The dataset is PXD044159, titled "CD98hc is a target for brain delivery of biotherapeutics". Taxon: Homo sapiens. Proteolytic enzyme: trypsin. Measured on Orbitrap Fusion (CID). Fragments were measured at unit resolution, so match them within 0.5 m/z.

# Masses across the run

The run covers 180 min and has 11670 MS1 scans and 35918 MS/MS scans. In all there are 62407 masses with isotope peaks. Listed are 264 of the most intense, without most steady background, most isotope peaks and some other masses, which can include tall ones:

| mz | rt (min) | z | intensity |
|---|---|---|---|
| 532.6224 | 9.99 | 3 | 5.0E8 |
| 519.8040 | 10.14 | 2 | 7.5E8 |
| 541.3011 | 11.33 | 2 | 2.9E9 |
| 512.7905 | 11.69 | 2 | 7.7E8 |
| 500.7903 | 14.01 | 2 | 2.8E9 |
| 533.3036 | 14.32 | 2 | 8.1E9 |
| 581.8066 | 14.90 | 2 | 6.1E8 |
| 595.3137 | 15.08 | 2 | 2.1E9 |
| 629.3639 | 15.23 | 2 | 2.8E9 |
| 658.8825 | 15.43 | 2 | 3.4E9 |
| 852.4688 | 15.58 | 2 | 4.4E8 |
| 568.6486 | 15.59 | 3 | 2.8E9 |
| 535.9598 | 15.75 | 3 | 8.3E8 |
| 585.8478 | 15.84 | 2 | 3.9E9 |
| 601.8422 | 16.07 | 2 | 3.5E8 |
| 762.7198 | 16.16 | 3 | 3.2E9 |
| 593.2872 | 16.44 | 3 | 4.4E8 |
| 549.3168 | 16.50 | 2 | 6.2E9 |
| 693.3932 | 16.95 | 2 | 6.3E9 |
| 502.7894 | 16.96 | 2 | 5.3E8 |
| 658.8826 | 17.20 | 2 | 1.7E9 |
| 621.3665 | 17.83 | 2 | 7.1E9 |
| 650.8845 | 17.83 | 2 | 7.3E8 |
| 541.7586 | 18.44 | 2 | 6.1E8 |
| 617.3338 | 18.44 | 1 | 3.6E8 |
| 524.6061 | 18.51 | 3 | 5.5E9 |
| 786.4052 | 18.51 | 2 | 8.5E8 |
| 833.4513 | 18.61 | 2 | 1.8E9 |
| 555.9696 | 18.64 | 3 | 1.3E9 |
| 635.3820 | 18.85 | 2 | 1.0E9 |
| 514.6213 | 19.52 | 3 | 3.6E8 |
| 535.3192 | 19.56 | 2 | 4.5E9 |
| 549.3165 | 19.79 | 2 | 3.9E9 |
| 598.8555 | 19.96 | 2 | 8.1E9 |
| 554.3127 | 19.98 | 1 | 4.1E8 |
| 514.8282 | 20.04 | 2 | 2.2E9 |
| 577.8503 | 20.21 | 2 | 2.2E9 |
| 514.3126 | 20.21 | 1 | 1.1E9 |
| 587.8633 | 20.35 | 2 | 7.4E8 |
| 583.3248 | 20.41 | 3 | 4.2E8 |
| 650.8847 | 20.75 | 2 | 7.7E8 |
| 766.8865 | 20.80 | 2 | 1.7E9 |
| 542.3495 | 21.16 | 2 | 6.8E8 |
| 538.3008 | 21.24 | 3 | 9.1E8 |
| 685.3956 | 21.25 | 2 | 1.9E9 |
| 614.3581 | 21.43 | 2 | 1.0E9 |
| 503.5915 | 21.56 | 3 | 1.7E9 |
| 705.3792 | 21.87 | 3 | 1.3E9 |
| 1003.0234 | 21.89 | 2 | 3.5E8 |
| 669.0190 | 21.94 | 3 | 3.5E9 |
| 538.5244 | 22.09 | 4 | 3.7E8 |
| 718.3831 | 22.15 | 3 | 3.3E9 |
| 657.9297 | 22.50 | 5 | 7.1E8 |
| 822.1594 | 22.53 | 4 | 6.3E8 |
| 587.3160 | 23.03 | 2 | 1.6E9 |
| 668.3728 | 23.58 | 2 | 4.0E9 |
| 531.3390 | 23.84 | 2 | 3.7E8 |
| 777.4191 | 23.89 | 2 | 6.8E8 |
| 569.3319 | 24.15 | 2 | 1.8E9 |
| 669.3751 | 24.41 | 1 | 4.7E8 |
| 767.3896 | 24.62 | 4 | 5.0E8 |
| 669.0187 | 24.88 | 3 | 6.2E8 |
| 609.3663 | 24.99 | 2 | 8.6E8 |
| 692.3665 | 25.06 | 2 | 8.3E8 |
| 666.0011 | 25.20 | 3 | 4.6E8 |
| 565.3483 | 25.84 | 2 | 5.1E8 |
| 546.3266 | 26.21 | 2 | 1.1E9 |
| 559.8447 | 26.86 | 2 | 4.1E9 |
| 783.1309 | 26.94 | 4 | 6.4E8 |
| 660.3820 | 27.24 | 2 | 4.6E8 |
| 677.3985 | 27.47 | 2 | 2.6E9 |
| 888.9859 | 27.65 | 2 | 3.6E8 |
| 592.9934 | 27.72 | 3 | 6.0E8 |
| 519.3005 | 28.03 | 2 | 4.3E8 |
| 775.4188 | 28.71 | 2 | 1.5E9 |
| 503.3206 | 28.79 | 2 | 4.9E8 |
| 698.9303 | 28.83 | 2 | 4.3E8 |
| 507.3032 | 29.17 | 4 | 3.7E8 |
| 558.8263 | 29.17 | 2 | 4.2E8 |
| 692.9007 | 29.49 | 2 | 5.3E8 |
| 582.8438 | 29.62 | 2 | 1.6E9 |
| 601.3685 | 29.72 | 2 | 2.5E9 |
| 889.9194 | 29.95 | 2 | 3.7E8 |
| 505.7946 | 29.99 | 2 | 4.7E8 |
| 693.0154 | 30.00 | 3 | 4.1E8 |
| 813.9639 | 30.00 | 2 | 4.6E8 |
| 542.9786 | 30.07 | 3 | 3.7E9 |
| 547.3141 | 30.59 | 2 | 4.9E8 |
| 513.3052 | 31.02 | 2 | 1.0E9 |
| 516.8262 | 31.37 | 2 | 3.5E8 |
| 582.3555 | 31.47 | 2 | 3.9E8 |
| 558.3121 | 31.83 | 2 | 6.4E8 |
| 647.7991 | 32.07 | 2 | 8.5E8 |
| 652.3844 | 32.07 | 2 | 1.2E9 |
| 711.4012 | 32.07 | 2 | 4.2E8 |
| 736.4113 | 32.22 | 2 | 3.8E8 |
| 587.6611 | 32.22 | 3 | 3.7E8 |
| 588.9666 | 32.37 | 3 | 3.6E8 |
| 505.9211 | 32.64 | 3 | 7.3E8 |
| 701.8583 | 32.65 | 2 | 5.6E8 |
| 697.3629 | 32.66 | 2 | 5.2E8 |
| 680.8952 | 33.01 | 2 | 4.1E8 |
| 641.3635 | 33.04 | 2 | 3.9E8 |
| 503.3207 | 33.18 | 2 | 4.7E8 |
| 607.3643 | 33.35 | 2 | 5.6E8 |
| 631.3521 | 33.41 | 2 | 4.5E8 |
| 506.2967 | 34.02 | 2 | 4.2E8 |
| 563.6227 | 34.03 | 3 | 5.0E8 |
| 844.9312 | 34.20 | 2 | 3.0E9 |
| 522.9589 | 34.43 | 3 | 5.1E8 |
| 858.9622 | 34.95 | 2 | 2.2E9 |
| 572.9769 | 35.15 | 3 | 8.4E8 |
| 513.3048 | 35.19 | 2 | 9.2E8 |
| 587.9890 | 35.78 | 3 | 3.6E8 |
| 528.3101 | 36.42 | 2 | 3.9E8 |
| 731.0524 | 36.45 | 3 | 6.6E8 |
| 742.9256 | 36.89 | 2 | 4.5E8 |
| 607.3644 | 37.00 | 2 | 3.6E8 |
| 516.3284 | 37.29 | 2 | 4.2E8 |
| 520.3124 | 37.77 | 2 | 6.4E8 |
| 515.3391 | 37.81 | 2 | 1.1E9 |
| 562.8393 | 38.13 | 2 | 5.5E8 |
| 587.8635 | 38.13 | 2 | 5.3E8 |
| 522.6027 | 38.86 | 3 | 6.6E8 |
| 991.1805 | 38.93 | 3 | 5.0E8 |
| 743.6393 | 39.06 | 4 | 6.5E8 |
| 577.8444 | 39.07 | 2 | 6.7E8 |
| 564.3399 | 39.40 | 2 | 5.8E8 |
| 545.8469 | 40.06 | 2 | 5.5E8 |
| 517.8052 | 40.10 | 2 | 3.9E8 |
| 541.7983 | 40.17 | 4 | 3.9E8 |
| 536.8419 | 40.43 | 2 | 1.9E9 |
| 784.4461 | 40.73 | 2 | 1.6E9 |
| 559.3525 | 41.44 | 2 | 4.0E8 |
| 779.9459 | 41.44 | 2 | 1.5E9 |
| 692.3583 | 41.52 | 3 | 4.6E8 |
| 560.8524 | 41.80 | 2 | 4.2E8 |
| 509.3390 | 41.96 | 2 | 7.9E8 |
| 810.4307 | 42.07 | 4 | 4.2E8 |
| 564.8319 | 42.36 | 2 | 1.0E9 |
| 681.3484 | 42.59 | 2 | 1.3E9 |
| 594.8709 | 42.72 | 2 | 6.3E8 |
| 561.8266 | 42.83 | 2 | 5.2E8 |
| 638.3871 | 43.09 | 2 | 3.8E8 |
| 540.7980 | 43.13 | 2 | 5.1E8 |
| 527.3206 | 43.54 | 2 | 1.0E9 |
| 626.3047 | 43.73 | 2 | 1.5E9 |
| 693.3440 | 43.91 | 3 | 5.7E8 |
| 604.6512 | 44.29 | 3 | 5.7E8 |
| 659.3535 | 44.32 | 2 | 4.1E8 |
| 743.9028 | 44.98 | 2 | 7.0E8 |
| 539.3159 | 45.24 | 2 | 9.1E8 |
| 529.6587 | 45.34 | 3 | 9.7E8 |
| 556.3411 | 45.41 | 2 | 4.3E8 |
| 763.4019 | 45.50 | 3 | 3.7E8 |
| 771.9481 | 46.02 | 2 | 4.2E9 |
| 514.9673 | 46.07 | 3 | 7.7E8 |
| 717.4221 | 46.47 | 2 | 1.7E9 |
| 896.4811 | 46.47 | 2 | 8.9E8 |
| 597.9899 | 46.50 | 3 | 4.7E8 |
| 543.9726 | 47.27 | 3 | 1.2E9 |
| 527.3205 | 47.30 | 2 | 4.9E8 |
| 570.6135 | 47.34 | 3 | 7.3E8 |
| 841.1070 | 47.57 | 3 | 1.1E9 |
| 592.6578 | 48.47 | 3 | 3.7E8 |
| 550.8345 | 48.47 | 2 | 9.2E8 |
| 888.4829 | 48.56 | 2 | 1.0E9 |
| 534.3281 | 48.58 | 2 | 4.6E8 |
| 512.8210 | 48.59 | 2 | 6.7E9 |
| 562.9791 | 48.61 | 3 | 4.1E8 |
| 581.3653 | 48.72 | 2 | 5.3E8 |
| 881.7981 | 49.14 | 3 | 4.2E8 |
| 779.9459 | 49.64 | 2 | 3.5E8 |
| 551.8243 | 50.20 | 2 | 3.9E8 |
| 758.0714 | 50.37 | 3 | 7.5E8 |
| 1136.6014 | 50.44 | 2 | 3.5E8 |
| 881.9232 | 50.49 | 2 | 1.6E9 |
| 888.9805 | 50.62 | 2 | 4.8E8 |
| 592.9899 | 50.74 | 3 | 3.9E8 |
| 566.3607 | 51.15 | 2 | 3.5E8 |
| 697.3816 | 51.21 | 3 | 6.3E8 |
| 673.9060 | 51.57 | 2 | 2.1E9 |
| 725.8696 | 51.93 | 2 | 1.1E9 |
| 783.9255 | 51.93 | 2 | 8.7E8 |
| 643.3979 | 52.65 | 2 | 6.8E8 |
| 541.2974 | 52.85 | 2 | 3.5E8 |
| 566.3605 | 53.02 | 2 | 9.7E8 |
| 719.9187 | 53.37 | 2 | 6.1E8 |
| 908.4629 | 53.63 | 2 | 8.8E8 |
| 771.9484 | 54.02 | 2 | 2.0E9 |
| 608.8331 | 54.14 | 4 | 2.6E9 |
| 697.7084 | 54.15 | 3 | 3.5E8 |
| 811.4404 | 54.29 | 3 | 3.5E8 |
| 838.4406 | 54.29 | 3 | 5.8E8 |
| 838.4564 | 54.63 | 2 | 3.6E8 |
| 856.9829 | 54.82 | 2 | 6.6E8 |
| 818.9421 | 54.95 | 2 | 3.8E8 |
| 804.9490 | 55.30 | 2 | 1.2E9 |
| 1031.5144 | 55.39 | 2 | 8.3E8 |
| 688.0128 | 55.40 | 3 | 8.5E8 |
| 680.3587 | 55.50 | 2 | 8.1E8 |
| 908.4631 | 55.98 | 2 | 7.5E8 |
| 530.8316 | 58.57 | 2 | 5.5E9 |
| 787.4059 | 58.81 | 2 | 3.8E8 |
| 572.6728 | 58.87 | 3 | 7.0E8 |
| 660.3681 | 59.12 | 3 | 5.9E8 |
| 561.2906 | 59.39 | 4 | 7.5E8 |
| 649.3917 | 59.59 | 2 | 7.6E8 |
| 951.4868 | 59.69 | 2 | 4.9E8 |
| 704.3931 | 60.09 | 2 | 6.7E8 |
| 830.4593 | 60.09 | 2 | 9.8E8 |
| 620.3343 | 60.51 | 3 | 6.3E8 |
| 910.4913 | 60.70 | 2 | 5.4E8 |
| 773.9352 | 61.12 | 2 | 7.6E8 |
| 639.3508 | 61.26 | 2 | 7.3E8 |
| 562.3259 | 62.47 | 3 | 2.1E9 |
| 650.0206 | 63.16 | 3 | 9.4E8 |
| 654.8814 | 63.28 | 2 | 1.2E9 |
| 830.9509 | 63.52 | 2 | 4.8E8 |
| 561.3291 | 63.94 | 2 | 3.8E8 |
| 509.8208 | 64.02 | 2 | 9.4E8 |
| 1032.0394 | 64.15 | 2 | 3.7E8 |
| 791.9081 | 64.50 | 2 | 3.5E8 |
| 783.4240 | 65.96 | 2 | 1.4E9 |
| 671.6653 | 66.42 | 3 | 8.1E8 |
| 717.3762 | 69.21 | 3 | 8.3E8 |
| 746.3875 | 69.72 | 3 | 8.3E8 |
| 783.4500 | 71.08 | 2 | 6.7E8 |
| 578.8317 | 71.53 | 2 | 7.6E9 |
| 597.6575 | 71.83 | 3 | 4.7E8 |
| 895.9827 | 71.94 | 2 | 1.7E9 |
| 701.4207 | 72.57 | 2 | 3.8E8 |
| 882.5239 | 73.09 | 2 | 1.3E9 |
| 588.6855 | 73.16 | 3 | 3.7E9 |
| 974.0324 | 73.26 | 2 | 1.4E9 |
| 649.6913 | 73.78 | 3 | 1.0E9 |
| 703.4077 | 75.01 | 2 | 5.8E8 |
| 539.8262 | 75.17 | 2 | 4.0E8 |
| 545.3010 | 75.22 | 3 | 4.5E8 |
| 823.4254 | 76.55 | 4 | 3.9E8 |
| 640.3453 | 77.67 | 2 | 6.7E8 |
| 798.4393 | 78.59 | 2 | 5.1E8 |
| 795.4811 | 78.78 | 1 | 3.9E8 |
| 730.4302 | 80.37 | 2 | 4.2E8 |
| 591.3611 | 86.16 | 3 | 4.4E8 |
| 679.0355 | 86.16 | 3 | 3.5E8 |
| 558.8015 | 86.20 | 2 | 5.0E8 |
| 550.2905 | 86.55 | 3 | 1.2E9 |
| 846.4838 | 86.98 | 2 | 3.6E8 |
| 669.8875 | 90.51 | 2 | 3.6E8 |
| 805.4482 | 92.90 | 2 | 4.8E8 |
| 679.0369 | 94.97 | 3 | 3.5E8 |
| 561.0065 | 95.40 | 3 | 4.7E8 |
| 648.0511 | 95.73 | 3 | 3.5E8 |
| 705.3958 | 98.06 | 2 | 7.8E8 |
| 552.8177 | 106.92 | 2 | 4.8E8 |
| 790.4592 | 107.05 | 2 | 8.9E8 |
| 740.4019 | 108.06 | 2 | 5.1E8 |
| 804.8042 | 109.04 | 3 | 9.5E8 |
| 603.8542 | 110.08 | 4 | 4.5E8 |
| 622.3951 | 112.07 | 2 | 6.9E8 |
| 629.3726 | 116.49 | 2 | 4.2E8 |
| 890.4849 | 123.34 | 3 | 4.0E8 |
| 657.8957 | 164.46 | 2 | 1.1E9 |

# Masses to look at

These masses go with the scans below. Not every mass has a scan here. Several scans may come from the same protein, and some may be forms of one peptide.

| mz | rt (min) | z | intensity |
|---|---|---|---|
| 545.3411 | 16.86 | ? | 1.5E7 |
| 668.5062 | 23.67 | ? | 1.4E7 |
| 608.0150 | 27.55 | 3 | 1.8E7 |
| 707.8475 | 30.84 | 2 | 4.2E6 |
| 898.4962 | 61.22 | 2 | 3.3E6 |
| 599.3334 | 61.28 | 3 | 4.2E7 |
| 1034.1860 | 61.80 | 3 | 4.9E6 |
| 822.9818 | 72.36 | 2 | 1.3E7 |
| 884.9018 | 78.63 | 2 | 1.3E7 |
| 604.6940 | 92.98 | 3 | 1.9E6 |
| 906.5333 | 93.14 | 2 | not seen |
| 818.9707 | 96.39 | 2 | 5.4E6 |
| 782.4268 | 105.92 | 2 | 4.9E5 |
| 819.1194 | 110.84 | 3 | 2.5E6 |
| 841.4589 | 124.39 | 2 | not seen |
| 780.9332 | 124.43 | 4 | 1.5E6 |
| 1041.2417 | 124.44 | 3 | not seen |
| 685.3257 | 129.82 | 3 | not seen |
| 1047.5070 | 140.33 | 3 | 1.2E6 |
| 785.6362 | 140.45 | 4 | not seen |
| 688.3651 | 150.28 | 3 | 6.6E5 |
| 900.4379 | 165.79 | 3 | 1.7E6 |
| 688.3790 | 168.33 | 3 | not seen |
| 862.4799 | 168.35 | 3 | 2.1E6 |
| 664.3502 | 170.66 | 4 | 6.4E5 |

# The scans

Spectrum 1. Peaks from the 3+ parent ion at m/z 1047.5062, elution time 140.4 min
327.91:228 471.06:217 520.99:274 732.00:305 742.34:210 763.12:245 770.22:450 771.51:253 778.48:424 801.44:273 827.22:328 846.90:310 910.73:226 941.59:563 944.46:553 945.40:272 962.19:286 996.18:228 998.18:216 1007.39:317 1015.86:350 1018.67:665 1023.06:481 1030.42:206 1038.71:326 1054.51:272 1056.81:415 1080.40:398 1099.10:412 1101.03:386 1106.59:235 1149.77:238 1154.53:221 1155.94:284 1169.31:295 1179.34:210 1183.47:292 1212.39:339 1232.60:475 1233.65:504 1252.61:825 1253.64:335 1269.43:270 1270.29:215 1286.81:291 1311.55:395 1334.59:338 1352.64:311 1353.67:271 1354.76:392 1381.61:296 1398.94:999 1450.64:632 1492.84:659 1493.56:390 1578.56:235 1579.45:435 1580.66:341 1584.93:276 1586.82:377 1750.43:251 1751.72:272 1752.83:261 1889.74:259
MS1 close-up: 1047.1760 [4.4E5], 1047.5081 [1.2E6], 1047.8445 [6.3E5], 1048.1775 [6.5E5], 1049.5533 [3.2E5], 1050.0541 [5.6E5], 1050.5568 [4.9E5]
Best hit: (+229.16)-LGQLEGLLQAHGDEGC(+57.02)GAC(+57.02)GGVQ(+0.98)EELGR
Match confidence: possible
Other candidates: (+229.16)-LGQ(+0.98)LEGLLQAHGDEGC(+57.02)GAC(+57.02)GGVQEELGR, unlikely
Too few site-determining ions to place the modification firmly.
Source protein: EMILIN-1 (EMILIN1, Q9Y6C2), if the peptide is right
Ions assigned, assuming the first: 1398.94 = b25^2, 1252.61 = b10, 1018.67 = b18^2, 1450.64 = y14, 1233.65 = y12, 770.22 = b5, 1579.45 = y15, 1101.03 = y21^2, 1334.59 = b24^2, 1253.64 = b10 isotope, 827.22 = b6, 732.00 = y6, 1155.94 = b21^2, 1751.72 = y17, 1269.43 = b23^2, 1752.83 = y17 isotope, 1889.74 = b16-H2O, 742.34 = a5

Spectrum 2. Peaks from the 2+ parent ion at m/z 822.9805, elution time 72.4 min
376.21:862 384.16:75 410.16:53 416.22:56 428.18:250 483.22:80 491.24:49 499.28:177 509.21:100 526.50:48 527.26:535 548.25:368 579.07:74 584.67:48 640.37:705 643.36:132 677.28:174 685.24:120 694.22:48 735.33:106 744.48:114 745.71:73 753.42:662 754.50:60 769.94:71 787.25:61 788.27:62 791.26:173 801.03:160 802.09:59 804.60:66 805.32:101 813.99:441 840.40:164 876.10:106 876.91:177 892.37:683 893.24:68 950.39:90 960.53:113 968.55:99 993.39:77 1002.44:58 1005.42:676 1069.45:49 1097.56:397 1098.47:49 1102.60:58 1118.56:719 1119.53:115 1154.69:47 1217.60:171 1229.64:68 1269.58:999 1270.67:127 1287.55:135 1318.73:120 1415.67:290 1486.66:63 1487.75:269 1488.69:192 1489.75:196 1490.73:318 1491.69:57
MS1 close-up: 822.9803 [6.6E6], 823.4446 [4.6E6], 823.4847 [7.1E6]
Best hit: no confident match

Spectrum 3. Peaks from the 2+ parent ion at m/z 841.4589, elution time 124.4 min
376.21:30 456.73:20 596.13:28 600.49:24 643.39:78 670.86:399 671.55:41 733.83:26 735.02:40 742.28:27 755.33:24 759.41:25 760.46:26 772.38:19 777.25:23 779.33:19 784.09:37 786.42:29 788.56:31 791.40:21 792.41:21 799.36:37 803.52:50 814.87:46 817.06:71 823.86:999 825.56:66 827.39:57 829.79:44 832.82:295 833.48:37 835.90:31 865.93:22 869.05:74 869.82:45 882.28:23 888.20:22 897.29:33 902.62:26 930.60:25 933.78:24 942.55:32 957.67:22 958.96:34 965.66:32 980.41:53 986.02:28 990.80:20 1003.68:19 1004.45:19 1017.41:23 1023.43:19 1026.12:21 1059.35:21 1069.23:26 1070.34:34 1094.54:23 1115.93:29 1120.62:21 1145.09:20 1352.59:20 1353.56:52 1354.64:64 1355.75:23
Best hit: no peptide assigned

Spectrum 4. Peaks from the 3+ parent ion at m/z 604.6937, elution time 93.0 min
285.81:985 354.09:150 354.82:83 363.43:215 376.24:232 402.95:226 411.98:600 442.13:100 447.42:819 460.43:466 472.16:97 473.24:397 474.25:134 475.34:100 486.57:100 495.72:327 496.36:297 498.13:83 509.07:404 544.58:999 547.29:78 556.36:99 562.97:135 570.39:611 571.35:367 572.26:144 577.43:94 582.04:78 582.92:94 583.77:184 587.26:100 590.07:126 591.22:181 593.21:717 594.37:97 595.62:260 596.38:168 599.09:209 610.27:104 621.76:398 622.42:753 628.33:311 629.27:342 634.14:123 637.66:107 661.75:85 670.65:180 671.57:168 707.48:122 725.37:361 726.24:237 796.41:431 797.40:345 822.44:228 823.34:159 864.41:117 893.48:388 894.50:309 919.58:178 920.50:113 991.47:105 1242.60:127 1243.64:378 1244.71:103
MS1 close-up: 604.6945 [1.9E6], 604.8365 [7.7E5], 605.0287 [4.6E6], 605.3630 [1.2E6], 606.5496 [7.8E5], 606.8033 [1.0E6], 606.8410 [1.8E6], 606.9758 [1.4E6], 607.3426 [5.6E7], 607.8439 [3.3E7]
Best hit: (+229.16)-LVEGPPPPPEPPK(+229.16)
Match confidence: confident
Source protein: Large ribosomal subunit protein uL22m (MRPL22, Q9NWU5)
Ions assigned: 544.58 = y8^2, 285.81 = y3^2, 447.42 = y6^2, 593.21 = y9^2, 570.39 = y3, 411.98 = b6^2, 460.43 = b7^2, 796.41 = y5, 509.07 = b8^2, 621.76 = b10^2 or y10^2, 473.24 = y2, 893.48 = y6, 725.37 = b5, 495.72 = y7^2, 628.33 = b4, 376.24 = y1, 822.44 = b6, 583.77 = y9-H2O^2, 670.65 = b11^2, 919.58 = b7, 474.25 = y2 isotope, 1242.60 = b10, 707.48 = b5-H2O, 920.50 = b7 isotope, 610.27 = b4-H2O, 442.13 = b2

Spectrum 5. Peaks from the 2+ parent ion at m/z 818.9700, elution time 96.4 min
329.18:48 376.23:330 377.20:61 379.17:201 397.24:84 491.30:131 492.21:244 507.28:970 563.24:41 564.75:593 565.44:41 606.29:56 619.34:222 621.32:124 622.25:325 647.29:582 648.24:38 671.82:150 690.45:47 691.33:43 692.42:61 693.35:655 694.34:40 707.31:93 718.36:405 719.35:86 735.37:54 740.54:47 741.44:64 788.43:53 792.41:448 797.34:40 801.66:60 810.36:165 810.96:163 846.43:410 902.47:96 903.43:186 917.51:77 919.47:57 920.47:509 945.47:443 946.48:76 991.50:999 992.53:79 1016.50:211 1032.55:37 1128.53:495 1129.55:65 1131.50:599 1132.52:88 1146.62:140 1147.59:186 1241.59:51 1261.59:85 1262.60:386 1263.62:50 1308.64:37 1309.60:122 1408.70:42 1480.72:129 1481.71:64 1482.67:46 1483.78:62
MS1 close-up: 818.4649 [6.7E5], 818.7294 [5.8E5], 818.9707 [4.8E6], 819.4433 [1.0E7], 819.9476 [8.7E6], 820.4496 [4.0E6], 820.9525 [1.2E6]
Best hit: (+229.16)-VYAQNLIDDK(+229.16)
Match confidence: confident
Source protein: SH3 and multiple ankyrin repeat domains protein 3 (SHANK3, Q9BYB0)
Ions assigned: 1128.53 = b8-H2O or y8-NH3, 376.23 = y1, 492.21 = b2, 1146.62 = b8, 491.30 = y2, 1261.59 = b9, 377.20 = y1 isotope, 606.29 = y3, 788.43 = b5-NH3, 329.18 = b1, 563.24 = b3, 1308.64 = y9

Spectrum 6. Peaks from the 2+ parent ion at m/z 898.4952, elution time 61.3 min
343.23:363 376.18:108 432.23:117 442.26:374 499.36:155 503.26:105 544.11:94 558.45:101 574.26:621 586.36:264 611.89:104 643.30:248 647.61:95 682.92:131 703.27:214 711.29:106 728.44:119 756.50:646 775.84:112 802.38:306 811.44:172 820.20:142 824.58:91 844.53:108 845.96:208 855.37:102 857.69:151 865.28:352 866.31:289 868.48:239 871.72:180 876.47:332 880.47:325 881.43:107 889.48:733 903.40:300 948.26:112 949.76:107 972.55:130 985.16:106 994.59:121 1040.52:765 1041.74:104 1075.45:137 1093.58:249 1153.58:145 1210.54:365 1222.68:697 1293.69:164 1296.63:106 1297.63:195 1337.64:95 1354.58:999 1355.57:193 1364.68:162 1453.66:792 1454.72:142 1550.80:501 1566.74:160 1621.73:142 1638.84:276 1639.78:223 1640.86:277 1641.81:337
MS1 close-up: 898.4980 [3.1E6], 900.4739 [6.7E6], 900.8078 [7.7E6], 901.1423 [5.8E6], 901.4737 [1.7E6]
Best hit: (+229.16)-LVGSGLHTVEAAGEAR
Match confidence: confident
Source protein: EMILIN-1 (EMILIN1, Q9Y6C2)
Ions assigned: 1354.58 = y14, 1453.66 = y15, 1040.52 = y10, 889.48 = p-H2O^2, 1222.68 = b10, 756.50 = b6, 574.26 = y6, 1550.80 = b14, 442.26 = b2, 1210.54 = y12, 343.23 = b1, 802.38 = y8, 903.40 = y9, 586.36 = b4, 1093.58 = b9, 643.30 = b5, 703.27 = y7, 1297.63 = y13, 1355.57 = y14 isotope, 811.44 = b15^2, 1293.69 = b11, 1364.68 = b12, 499.36 = b3, 1153.58 = y11, 1454.72 = y15 isotope, 1621.73 = b15, 682.92 = b12^2, 994.59 = b8, 728.44 = a6, 432.23 = y4, 775.84 = b14^2, 503.26 = y5, 611.89 = b10^2, 1337.64 = y14-NH3

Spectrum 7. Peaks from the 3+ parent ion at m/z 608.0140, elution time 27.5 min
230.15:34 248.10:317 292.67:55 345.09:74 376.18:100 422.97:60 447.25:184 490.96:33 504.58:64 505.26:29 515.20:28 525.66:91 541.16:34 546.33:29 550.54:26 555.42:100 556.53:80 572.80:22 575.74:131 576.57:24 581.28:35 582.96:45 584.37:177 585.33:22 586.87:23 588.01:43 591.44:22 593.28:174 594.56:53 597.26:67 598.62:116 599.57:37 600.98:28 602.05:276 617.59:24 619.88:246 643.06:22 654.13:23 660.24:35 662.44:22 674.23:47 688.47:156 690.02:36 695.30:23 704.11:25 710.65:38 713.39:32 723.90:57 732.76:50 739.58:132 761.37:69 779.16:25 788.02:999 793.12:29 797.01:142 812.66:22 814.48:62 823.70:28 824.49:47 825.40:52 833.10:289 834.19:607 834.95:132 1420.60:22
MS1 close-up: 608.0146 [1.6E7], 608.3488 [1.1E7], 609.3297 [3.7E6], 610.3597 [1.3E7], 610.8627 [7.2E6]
Best hit: no reliable match

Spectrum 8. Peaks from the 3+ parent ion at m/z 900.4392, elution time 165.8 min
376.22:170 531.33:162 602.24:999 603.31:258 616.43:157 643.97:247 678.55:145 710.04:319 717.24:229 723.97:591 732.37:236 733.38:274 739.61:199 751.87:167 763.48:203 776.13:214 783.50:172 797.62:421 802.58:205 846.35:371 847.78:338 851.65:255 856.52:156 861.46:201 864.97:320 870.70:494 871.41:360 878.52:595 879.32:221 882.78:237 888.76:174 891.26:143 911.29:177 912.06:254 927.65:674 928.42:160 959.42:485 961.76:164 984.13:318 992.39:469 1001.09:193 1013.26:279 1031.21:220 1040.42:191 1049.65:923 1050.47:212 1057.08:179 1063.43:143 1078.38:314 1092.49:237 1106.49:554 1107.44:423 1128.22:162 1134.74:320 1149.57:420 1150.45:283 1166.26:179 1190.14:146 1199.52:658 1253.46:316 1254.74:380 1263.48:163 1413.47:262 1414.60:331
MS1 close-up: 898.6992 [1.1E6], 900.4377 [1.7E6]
Best hit: (+229.16)-DTIGFDTLGHC(+57.02)FFLEDGIEQR
Match confidence: confident
Source protein: Cell surface hyaluronidase CEMIP2 (CEMIP2, Q9UHN6)
Ions assigned: 602.24 = y5, 1049.65 = b16^2, 927.65 = b14^2, 1199.52 = b19^2, 878.52 = b6, 723.97 = b11^2, 1106.49 = y9, 870.70 = b13^2, 959.42 = y8, 992.39 = b15^2, 1107.44 = y9 isotope, 797.62 = b12^2, 1149.57 = b9, 846.35 = y7, 1134.74 = b18^2, 1253.46 = y10, 1078.38 = b17^2, 1150.45 = b9 isotope, 1413.47 = y11, 603.31 = y5 isotope, 643.97 = b10^2, 1092.49 = b8, 717.24 = y6, 879.32 = b6 isotope, 776.13 = y12^2, 763.48 = b5, 1040.42 = b16-H2O^2, 911.29 = y15^2, 1263.48 = b20^2, 531.33 = a3, 616.43 = b4, 1190.14 = b19-H2O^2

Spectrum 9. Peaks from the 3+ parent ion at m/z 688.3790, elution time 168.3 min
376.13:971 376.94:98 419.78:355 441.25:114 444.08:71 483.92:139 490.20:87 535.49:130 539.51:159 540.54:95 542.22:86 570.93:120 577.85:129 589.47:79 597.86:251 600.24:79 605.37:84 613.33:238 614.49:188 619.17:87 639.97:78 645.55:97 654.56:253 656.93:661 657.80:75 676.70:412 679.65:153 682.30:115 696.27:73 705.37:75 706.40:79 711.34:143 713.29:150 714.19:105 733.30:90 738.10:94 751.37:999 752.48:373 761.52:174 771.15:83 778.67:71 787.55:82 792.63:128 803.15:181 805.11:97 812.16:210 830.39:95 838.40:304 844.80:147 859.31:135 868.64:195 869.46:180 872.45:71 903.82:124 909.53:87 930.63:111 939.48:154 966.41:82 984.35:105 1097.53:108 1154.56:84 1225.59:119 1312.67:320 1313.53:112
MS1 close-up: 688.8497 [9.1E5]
Best hit: NAAALTTLLDLGASPDYK(+229.16)
Match confidence: confident
Source protein: SH3 and multiple ankyrin repeat domains protein 3 (SHANK3, Q9BYB0)
Ions assigned: 751.37 = y4, 376.13 = y1 or y4^2, 656.93 = b14^2, 752.48 = y4 isotope, 419.78 = y5^2, 1312.67 = b14, 838.40 = y5, 654.56 = y10^2, 597.86 = y9^2, 613.33 = b13^2, 812.16 = y13^2, 868.64 = y14^2, 761.52 = y12^2, 939.48 = y16^2, 711.34 = y11^2, 483.92 = b10-H2O^2 or y7^2, 577.85 = b12^2, 903.82 = y15^2, 1225.59 = b13, 682.30 = p-H2O^3, 441.25 = b5, 1313.53 = b14 isotope, 930.63 = y16-H2O^2, 1097.53 = b11, 909.53 = y6, 542.22 = b6, 1154.56 = b12, 966.41 = y7, 705.37 = b15^2, 696.27 = b15-H2O^2

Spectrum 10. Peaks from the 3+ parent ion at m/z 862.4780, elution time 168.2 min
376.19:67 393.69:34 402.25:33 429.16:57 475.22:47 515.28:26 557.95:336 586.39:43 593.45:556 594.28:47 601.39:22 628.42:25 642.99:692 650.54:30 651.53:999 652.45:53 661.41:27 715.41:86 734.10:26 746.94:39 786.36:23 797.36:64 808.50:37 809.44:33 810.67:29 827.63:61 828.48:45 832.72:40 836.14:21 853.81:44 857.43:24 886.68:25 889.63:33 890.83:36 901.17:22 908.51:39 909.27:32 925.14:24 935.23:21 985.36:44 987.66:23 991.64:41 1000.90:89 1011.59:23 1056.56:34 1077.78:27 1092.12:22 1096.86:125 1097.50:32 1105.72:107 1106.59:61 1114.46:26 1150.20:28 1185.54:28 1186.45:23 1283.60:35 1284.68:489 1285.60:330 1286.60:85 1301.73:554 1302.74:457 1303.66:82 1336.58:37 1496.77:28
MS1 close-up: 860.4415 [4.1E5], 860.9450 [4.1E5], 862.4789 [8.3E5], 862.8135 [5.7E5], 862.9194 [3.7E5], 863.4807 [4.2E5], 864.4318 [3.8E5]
Best hit: (+229.16)-DQLEAAQEAVPPADIVFSVK(+229.16)
Match confidence: confident
Source protein: Chondroitin sulfate proteoglycan 4 (CSPG4, Q6UVK1)
Ions assigned: 651.53 = y10^2, 642.99 = b10^2, 593.45 = b9^2, 1301.73 = y10, 1284.68 = b10, 1302.74 = y10 isotope, 1285.60 = b10 isotope, 1096.86 = b19-H2O^2, 1105.72 = b19^2, 1000.90 = y17^2, 715.41 = b4, 376.19 = y1, 475.22 = y2, 985.36 = b7, 586.39 = b3, 808.50 = y5, 889.63 = b15^2, 1097.50 = b8-NH3, 1185.54 = b9, 1114.46 = b8, 857.43 = b6, 786.36 = b5, 1186.45 = b9 isotope

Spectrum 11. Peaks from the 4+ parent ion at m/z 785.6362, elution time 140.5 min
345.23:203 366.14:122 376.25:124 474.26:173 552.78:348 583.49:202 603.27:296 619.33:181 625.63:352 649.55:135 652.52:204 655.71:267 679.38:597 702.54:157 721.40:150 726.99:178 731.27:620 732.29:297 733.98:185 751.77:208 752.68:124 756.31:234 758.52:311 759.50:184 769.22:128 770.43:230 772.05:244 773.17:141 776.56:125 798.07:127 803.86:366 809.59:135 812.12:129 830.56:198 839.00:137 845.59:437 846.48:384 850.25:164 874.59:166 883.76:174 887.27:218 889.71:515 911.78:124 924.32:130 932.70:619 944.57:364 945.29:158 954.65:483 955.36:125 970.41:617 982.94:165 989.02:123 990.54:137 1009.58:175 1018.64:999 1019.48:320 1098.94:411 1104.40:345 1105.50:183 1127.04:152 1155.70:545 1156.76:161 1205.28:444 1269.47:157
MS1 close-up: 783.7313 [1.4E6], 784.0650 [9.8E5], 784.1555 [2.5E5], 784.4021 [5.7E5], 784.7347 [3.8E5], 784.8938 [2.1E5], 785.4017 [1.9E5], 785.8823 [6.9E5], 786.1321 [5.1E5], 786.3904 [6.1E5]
Best hit: (+229.16)-LGQLEGLLQAHGDEGC(+57.02)GAC(+57.02)GGVQEELGR
Match confidence: confident
Source protein: EMILIN-1 (EMILIN1, Q9Y6C2)
Ions assigned: 1018.64 = b18^2, 731.27 = y6, 1155.70 = b21^2, 954.65 = b16^2, 1205.28 = b22^2, 1098.94 = b19^2, 944.57 = y9 or y18^2, 552.78 = y10^2, 1104.40 = y10, 732.29 = y6 isotope, 603.27 = y5, 770.43 = b5, 887.27 = y8, 345.23 = y3, 830.56 = y7, 1105.50 = y10 isotope, 1009.58 = b18-H2O^2, 474.26 = y4, 874.59 = b15^2, 982.94 = b17^2, 1269.47 = b23^2, 1127.04 = b20^2, 366.14 = y6^2

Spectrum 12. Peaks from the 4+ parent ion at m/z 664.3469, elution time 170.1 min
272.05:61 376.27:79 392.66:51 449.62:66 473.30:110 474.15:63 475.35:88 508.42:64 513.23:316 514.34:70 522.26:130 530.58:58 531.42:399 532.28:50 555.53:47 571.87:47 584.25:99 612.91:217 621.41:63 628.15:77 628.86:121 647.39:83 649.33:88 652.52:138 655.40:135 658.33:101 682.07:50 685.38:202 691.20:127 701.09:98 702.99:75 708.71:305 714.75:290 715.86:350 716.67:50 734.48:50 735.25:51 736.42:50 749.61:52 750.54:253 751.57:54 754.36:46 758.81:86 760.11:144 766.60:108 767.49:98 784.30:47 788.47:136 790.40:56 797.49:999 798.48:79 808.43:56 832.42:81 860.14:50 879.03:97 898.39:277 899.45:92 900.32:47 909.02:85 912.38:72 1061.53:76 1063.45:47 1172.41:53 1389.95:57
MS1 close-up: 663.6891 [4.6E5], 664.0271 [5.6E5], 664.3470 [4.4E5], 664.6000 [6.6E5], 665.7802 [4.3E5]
Best hit: (+229.16)-VLLNDGGYYDPETGVFTAPLAGR
Match confidence: probable
Source protein: EMILIN-1 (EMILIN1, Q9Y6C2)
Ions assigned: 797.49 = y15^2, 531.42 = b8^2, 715.86 = y14^2, 513.23 = y5, 898.39 = b7, 612.91 = b9^2, 685.38 = y7, 788.47 = y15-H2O^2, 658.33 = y13^2, 584.25 = y6, 879.03 = y16^2, 899.45 = b7 isotope, 649.33 = y13-H2O^2, 832.42 = y8, 1061.53 = b8, 514.34 = y5 isotope, 784.30 = b5

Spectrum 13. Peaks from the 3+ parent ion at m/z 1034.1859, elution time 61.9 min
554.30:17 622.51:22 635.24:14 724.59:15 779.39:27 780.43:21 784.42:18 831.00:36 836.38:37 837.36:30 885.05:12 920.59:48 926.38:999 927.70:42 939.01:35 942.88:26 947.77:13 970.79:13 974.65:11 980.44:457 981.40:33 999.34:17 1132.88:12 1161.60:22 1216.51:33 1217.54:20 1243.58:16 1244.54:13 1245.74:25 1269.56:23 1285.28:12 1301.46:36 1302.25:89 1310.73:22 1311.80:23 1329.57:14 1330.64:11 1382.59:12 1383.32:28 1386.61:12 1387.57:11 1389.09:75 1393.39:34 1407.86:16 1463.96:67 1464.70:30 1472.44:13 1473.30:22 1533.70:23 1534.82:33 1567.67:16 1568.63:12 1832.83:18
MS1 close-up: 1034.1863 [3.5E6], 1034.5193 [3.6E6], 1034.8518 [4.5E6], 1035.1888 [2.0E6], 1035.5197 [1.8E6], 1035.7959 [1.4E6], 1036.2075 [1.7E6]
Best hit: no peptide assigned

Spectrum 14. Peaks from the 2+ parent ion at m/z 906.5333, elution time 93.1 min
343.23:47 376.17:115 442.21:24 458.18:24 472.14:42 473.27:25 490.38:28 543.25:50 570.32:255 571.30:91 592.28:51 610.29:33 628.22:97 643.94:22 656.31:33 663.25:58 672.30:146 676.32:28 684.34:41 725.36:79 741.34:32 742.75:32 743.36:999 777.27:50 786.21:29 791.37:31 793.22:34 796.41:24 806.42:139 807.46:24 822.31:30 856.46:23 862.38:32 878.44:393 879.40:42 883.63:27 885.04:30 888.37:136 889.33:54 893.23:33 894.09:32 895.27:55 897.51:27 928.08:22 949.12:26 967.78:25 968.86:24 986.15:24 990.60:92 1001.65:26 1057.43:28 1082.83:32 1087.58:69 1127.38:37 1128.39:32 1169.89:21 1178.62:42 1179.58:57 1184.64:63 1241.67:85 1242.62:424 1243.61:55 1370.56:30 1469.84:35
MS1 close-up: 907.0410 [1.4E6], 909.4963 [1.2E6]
The same neutral mass as scan 4, at another charge and at about the same time. Recurring here: scan 4's b4, b5, b6, b10, y1, y2, y3 and y5.
Best hit: (+229.16)-LVEGPPPPPEPPK(+229.16)
Match confidence: confident
Source protein: Large ribosomal subunit protein uL22m (MRPL22, Q9NWU5)
Ions assigned: 1242.62 = b10, 570.32 = y3, 376.17 = y1, 628.22 = b4, 990.60 = y7, 571.30 = b3, 1241.67 = y10, 725.36 = b5, 1087.58 = y8, 1184.64 = y9, 1243.61 = b10 isotope, 543.25 = a3, 343.23 = b1, 1469.84 = y12, 610.29 = b4-H2O, 822.31 = b6, 897.51 = p-H2O^2, 473.27 = y2, 796.41 = y5, 442.21 = b2

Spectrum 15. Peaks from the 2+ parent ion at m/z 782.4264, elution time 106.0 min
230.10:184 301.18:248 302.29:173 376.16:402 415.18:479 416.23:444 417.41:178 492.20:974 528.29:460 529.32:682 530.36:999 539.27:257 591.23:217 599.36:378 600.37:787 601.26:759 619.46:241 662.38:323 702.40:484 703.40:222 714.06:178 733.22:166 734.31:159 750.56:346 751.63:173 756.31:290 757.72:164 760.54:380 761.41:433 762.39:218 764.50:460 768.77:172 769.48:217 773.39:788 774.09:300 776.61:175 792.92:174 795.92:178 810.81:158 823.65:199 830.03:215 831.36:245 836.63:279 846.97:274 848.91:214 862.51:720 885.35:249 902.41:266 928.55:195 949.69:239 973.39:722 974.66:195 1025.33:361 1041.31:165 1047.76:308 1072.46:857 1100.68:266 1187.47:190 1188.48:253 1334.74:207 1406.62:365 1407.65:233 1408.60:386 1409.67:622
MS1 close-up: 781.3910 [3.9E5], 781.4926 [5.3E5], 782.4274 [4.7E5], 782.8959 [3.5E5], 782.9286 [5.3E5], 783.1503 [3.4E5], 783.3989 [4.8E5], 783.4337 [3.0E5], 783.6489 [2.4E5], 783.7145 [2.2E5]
Best hit: (+229.16)-FDVAAEYYK(+229.16)
Match confidence: confident
Source protein: G-protein-signaling modulator 1 (GPSM1, Q86YR5)
Ions assigned: 492.20 = b2, 1072.46 = y7, 773.39 = p-H2O^2, 973.39 = y6, 862.51 = b6, 702.40 = y3, 376.16 = y1, 1025.33 = b7, 662.38 = b4, 902.41 = y5, 539.27 = y2, 1188.48 = b8, 885.35 = y5-NH3, 831.36 = y4, 703.40 = y3 isotope, 591.23 = b3, 1187.47 = y8, 733.22 = b5

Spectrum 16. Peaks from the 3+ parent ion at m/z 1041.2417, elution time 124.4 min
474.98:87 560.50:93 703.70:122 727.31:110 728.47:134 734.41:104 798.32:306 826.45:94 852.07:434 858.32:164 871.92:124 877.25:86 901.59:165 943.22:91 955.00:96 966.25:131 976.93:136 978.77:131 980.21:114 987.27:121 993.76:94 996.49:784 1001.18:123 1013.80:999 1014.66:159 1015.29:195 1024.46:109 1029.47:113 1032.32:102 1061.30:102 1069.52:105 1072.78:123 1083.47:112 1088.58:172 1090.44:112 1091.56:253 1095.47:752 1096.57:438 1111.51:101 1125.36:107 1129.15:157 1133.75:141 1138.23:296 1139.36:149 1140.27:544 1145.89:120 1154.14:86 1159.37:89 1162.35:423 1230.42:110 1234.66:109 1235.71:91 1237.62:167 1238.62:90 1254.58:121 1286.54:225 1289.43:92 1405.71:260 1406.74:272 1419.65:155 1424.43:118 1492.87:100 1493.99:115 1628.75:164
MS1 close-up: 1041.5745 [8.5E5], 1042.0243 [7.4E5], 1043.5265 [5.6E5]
Best hit: (+229.16)-AAAAAAAAPAEPPEPLSPAPAPAPAPPGPLPR at M+1
Match confidence: probable
Source protein: SH3 and multiple ankyrin repeat domains protein 3 (SHANK3, Q9BYB0)
Ions assigned: 1013.80 = y21^2, 1095.47 = b11, 1096.57 = b11 isotope, 852.07 = y18^2, 1162.35 = y24^2, 798.32 = b8, 1406.74 = y15 isotope, 1405.71 = y15, 1237.62 = y13, 858.32 = b17^2, 1628.75 = b16, 727.31 = b7, 1069.52 = y11, 1238.62 = y13 isotope

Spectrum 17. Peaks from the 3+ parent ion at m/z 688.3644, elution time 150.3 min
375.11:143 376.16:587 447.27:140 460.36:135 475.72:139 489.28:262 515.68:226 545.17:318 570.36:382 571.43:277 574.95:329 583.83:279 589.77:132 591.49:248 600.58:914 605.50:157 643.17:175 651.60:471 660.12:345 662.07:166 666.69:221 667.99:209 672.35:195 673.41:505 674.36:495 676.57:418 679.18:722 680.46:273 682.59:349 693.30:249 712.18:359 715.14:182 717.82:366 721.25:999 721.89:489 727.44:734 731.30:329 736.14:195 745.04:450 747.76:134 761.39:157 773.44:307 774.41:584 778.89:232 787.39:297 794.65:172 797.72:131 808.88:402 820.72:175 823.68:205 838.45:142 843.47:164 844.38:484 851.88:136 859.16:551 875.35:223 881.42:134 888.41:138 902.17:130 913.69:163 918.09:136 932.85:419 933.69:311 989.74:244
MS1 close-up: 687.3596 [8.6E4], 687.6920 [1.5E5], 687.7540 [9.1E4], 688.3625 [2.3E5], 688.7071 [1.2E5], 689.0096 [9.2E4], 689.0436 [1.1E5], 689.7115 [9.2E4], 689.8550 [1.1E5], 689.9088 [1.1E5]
Best hit: SC(+57.02)EVVSVC(+57.02)LPLNLDTK(+229.16)
Match confidence: likely
Source protein: Vitamin K-dependent protein S (PROS1, P07225), if the peptide is right
Ions assigned: 727.44 = b13-H2O^2, 376.16 = y1, 844.38 = b15^2 or y13^2, 651.60 = y9^2, 745.04 = y11^2, 682.59 = p-H2O^3, 794.65 = y12^2, 662.07 = b6, 761.39 = b7

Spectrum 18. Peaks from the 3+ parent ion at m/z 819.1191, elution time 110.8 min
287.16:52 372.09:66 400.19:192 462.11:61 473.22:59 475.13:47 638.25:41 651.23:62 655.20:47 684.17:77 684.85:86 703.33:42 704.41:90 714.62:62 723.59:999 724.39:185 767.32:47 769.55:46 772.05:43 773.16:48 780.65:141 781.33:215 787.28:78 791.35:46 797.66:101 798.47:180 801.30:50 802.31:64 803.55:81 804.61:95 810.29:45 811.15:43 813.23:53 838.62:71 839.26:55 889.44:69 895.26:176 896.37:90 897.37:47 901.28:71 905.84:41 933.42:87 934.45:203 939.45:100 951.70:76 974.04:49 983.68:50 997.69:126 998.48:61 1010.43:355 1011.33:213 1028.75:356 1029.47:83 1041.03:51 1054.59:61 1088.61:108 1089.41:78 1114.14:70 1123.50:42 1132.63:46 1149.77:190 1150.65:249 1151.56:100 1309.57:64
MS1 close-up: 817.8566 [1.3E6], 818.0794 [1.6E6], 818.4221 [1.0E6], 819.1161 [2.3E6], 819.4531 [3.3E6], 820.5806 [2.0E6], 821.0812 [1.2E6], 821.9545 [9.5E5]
Best hit: (+229.16)-GLPGPEDDK(+229.16)PTVISELSSR
Match confidence: confident
Source protein: SH3 and multiple ankyrin repeat domains protein 3 (SHANK3, Q9BYB0)
Ions assigned: 723.59 = y11^2, 1028.75 = y17^2, 1010.43 = b8, 781.33 = y12^2, 1011.33 = b8 isotope, 400.19 = b2, 895.26 = b7, 997.69 = b15^2, 1088.61 = y10, 896.37 = b7 isotope, 933.42 = b14^2, 684.85 = b9^2, 1089.41 = y10 isotope, 951.70 = y15^2, 838.62 = y13^2, 889.44 = b13^2, 651.23 = b5, 462.11 = y4, 813.23 = p-H2O^3, 287.16 = b1, 791.35 = y7

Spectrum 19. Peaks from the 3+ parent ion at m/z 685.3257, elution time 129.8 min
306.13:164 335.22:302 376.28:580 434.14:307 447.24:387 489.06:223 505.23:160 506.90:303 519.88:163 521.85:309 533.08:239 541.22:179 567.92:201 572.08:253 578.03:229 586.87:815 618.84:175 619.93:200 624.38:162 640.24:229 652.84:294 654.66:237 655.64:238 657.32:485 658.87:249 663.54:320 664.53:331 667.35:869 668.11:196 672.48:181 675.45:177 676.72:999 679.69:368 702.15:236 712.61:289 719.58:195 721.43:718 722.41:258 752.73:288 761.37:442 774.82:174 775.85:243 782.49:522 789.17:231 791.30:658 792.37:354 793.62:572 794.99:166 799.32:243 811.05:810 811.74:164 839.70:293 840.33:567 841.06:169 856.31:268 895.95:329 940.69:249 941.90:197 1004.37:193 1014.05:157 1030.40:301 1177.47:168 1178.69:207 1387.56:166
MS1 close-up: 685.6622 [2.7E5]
Best hit: (+229.16)-TGWFPADC(+57.02)VEEVQMR
Match confidence: confident
Source protein: SH3 and multiple ankyrin repeat domains protein 3 (SHANK3, Q9BYB0)
Ions assigned: 667.35 = y11^2, 811.05 = b12^2, 721.43 = b4, 791.30 = y6, 761.37 = b11^2, 679.69 = p-H2O^3, 792.37 = y6 isotope, 434.14 = y3, 722.41 = b4 isotope, 940.69 = b14^2, 533.08 = y4, 1004.37 = b7, 618.84 = y10^2, 306.13 = y2

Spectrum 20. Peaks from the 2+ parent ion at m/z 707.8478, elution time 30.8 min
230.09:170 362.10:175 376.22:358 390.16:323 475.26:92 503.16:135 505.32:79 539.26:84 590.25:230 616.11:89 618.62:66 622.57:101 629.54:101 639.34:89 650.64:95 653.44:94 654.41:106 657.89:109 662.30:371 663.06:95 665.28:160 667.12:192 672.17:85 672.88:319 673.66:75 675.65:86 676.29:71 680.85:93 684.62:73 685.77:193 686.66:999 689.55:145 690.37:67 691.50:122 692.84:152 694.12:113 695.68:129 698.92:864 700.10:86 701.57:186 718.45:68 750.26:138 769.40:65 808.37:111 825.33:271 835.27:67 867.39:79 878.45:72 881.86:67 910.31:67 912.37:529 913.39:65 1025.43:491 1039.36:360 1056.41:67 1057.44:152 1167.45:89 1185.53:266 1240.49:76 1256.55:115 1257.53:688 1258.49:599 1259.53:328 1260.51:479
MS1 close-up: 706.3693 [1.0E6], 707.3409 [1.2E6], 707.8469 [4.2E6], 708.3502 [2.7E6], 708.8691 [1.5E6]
Best hit: (+229.16)-C(+57.02)LSC(+57.02)C(+57.02)EK(+229.16)
Match confidence: confident
Source protein: GTPase IMAP family member 8 (GIMAP8, Q8ND71)
Ions assigned: 698.92 = p-H2O^2, 912.37 = y5, 1025.43 = y6, 1039.36 = b6, 376.22 = y1, 390.16 = b1, 825.33 = y4, 590.25 = b3, 362.10 = a1, 665.28 = y3, 750.26 = b4, 503.16 = b2, 808.37 = y4-NH3, 475.26 = a2, 505.32 = y2, 910.31 = b5, 913.39 = y5 isotope

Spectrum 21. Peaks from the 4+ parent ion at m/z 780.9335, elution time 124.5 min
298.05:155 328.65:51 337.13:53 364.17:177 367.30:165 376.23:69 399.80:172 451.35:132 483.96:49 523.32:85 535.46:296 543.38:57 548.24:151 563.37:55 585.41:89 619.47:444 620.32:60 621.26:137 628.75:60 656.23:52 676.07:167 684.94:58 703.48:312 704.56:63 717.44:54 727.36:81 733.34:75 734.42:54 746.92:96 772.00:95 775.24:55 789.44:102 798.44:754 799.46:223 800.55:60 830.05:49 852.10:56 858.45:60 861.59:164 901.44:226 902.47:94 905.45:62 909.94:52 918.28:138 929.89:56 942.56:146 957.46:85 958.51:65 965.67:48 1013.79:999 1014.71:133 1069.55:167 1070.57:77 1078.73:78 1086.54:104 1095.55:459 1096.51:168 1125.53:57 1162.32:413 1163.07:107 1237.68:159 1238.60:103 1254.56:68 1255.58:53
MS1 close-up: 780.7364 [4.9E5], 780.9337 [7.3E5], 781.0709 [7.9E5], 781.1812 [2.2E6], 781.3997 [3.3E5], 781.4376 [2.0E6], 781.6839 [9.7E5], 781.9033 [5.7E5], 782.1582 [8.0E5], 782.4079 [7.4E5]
Best hit: (+229.16)-AAAAAAAAPAEPPEPLSPAPAPAPAPPGPLPR
Match confidence: probable
Source protein: SH3 and multiple ankyrin repeat domains protein 3 (SHANK3, Q9BYB0)
Ions assigned: 1013.79 = y21^2, 798.44 = b8, 1095.55 = b11, 619.47 = y13^2, 1162.32 = y24^2, 703.48 = y15^2, 535.46 = y11^2, 901.44 = y9, 799.46 = b8 isotope, 364.17 = b7^2, 399.80 = b8^2, 1096.51 = b11 isotope, 1069.55 = y11, 367.30 = y7^2 or y3-H2O, 1237.68 = y13, 548.24 = b11^2, 942.56 = b19^2, 451.35 = y9^2, 1238.60 = y13 isotope, 746.92 = y16^2, 902.47 = y9 isotope, 585.41 = b5, 727.36 = b7, 1070.57 = y11 isotope, 733.34 = y7, 858.45 = b17^2, 852.10 = y18^2, 656.23 = b6

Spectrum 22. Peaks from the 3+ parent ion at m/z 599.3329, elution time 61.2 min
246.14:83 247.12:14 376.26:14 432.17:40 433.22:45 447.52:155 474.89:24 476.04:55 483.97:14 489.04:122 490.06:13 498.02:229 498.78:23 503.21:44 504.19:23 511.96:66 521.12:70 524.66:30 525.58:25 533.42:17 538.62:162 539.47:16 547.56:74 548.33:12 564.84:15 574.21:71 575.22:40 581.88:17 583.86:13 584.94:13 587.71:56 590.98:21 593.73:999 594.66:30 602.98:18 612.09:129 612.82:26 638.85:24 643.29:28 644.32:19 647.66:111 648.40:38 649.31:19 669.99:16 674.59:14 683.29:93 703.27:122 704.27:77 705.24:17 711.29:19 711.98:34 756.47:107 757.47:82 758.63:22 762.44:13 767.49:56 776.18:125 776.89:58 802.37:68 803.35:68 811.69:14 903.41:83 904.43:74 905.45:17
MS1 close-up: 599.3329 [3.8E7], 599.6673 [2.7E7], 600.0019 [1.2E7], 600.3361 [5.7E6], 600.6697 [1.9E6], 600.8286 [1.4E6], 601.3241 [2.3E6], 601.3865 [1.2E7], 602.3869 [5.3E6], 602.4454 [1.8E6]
The same neutral mass as scan 6, at another charge and at about the same time. The peaks in common include that scan's b12^2, b14^2, y4, y5, y6, y7, y8 and y9.
Best hit: (+229.16)-LVGSGLHTVEAAGEAR
Match confidence: confident
Source protein: EMILIN-1 (EMILIN1, Q9Y6C2)
Ions assigned: 593.73 = p-H2O^3, 498.02 = b8^2, 447.52 = b7^2, 612.09 = b10^2, 776.18 = b14^2, 489.04 = b8-H2O^2, 703.27 = y7, 647.66 = b11^2, 756.47 = b6, 683.29 = b12^2, 903.41 = y9, 246.14 = y2, 574.21 = y6, 802.37 = y8, 503.21 = y5, 432.17 = y4, 643.29 = b5

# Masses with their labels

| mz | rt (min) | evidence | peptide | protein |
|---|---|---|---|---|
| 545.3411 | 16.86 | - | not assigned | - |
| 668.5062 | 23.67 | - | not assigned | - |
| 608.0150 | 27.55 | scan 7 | not assigned | - |
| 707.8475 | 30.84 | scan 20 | (+229.16)-C(+57.02)LSC(+57.02)C(+57.02)EK(+229.16) | GIMAP8 |
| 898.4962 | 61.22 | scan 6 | (+229.16)-LVGSGLHTVEAAGEAR | EMILIN1 |
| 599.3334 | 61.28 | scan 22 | (+229.16)-LVGSGLHTVEAAGEAR | EMILIN1 |
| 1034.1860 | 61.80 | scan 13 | not assigned | - |
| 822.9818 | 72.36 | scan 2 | not assigned | - |
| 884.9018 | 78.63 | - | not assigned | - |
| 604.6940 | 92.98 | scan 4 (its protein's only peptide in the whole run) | (+229.16)-LVEGPPPPPEPPK(+229.16) | MRPL22 (rests on one peptide) |
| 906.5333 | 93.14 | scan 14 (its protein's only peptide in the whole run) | (+229.16)-LVEGPPPPPEPPK(+229.16) | MRPL22 (rests on one peptide) |
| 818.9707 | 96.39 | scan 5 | (+229.16)-VYAQNLIDDK(+229.16) | SHANK3 |
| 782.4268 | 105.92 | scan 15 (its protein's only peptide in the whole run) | (+229.16)-FDVAAEYYK(+229.16) | GPSM1 (rests on one peptide) |
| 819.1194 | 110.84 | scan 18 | (+229.16)-GLPGPEDDK(+229.16)PTVISELSSR | SHANK3 |
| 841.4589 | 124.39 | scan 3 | not assigned | - |
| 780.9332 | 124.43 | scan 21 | (+229.16)-AAAAAAAAPAEPPEPLSPAPAPAPAPPGPLPR | SHANK3 |
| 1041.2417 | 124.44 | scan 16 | (+229.16)-AAAAAAAAPAEPPEPLSPAPAPAPAPPGPLPR at M+1 | SHANK3 |
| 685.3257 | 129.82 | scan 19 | (+229.16)-TGWFPADC(+57.02)VEEVQMR | SHANK3 |
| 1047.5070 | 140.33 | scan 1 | (+229.16)-LGQLEGLLQAHGDEGC(+57.02)GAC(+57.02)GGVQ(+0.98)EELGR (uncertain) | EMILIN1, if the peptide is right |
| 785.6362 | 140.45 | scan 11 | (+229.16)-LGQLEGLLQAHGDEGC(+57.02)GAC(+57.02)GGVQEELGR | EMILIN1 |
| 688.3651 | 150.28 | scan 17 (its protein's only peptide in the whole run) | SC(+57.02)EVVSVC(+57.02)LPLNLDTK(+229.16) (uncertain) | PROS1, if the peptide is right (rests on one peptide) |
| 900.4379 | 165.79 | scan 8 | (+229.16)-DTIGFDTLGHC(+57.02)FFLEDGIEQR | CEMIP2 |
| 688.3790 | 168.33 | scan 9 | NAAALTTLLDLGASPDYK(+229.16) | SHANK3 |
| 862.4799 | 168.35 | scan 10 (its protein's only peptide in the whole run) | (+229.16)-DQLEAAQEAVPPADIVFSVK(+229.16) | CSPG4 (rests on one peptide) |
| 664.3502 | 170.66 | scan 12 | (+229.16)-VLLNDGGYYDPETGVFTAPLAGR | EMILIN1 |

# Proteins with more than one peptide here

- Scans 5, 9, 16, 18, 19 and 21: 5 peptides of SH3 and multiple ankyrin repeat domains protein 3 (SHANK3, Q9BYB0). These scans cover residues 6-37, 171-180, 270-287, 592-606 and 1557-1575 of its 1806 residues.
- Scans 6, 11, 12 and 22: 3 peptides of EMILIN-1 (EMILIN1, Q9Y6C2). These scans cover residues 513-528, 567-594 and 892-914 of its 1016 residues. Scan 1 may belong here too.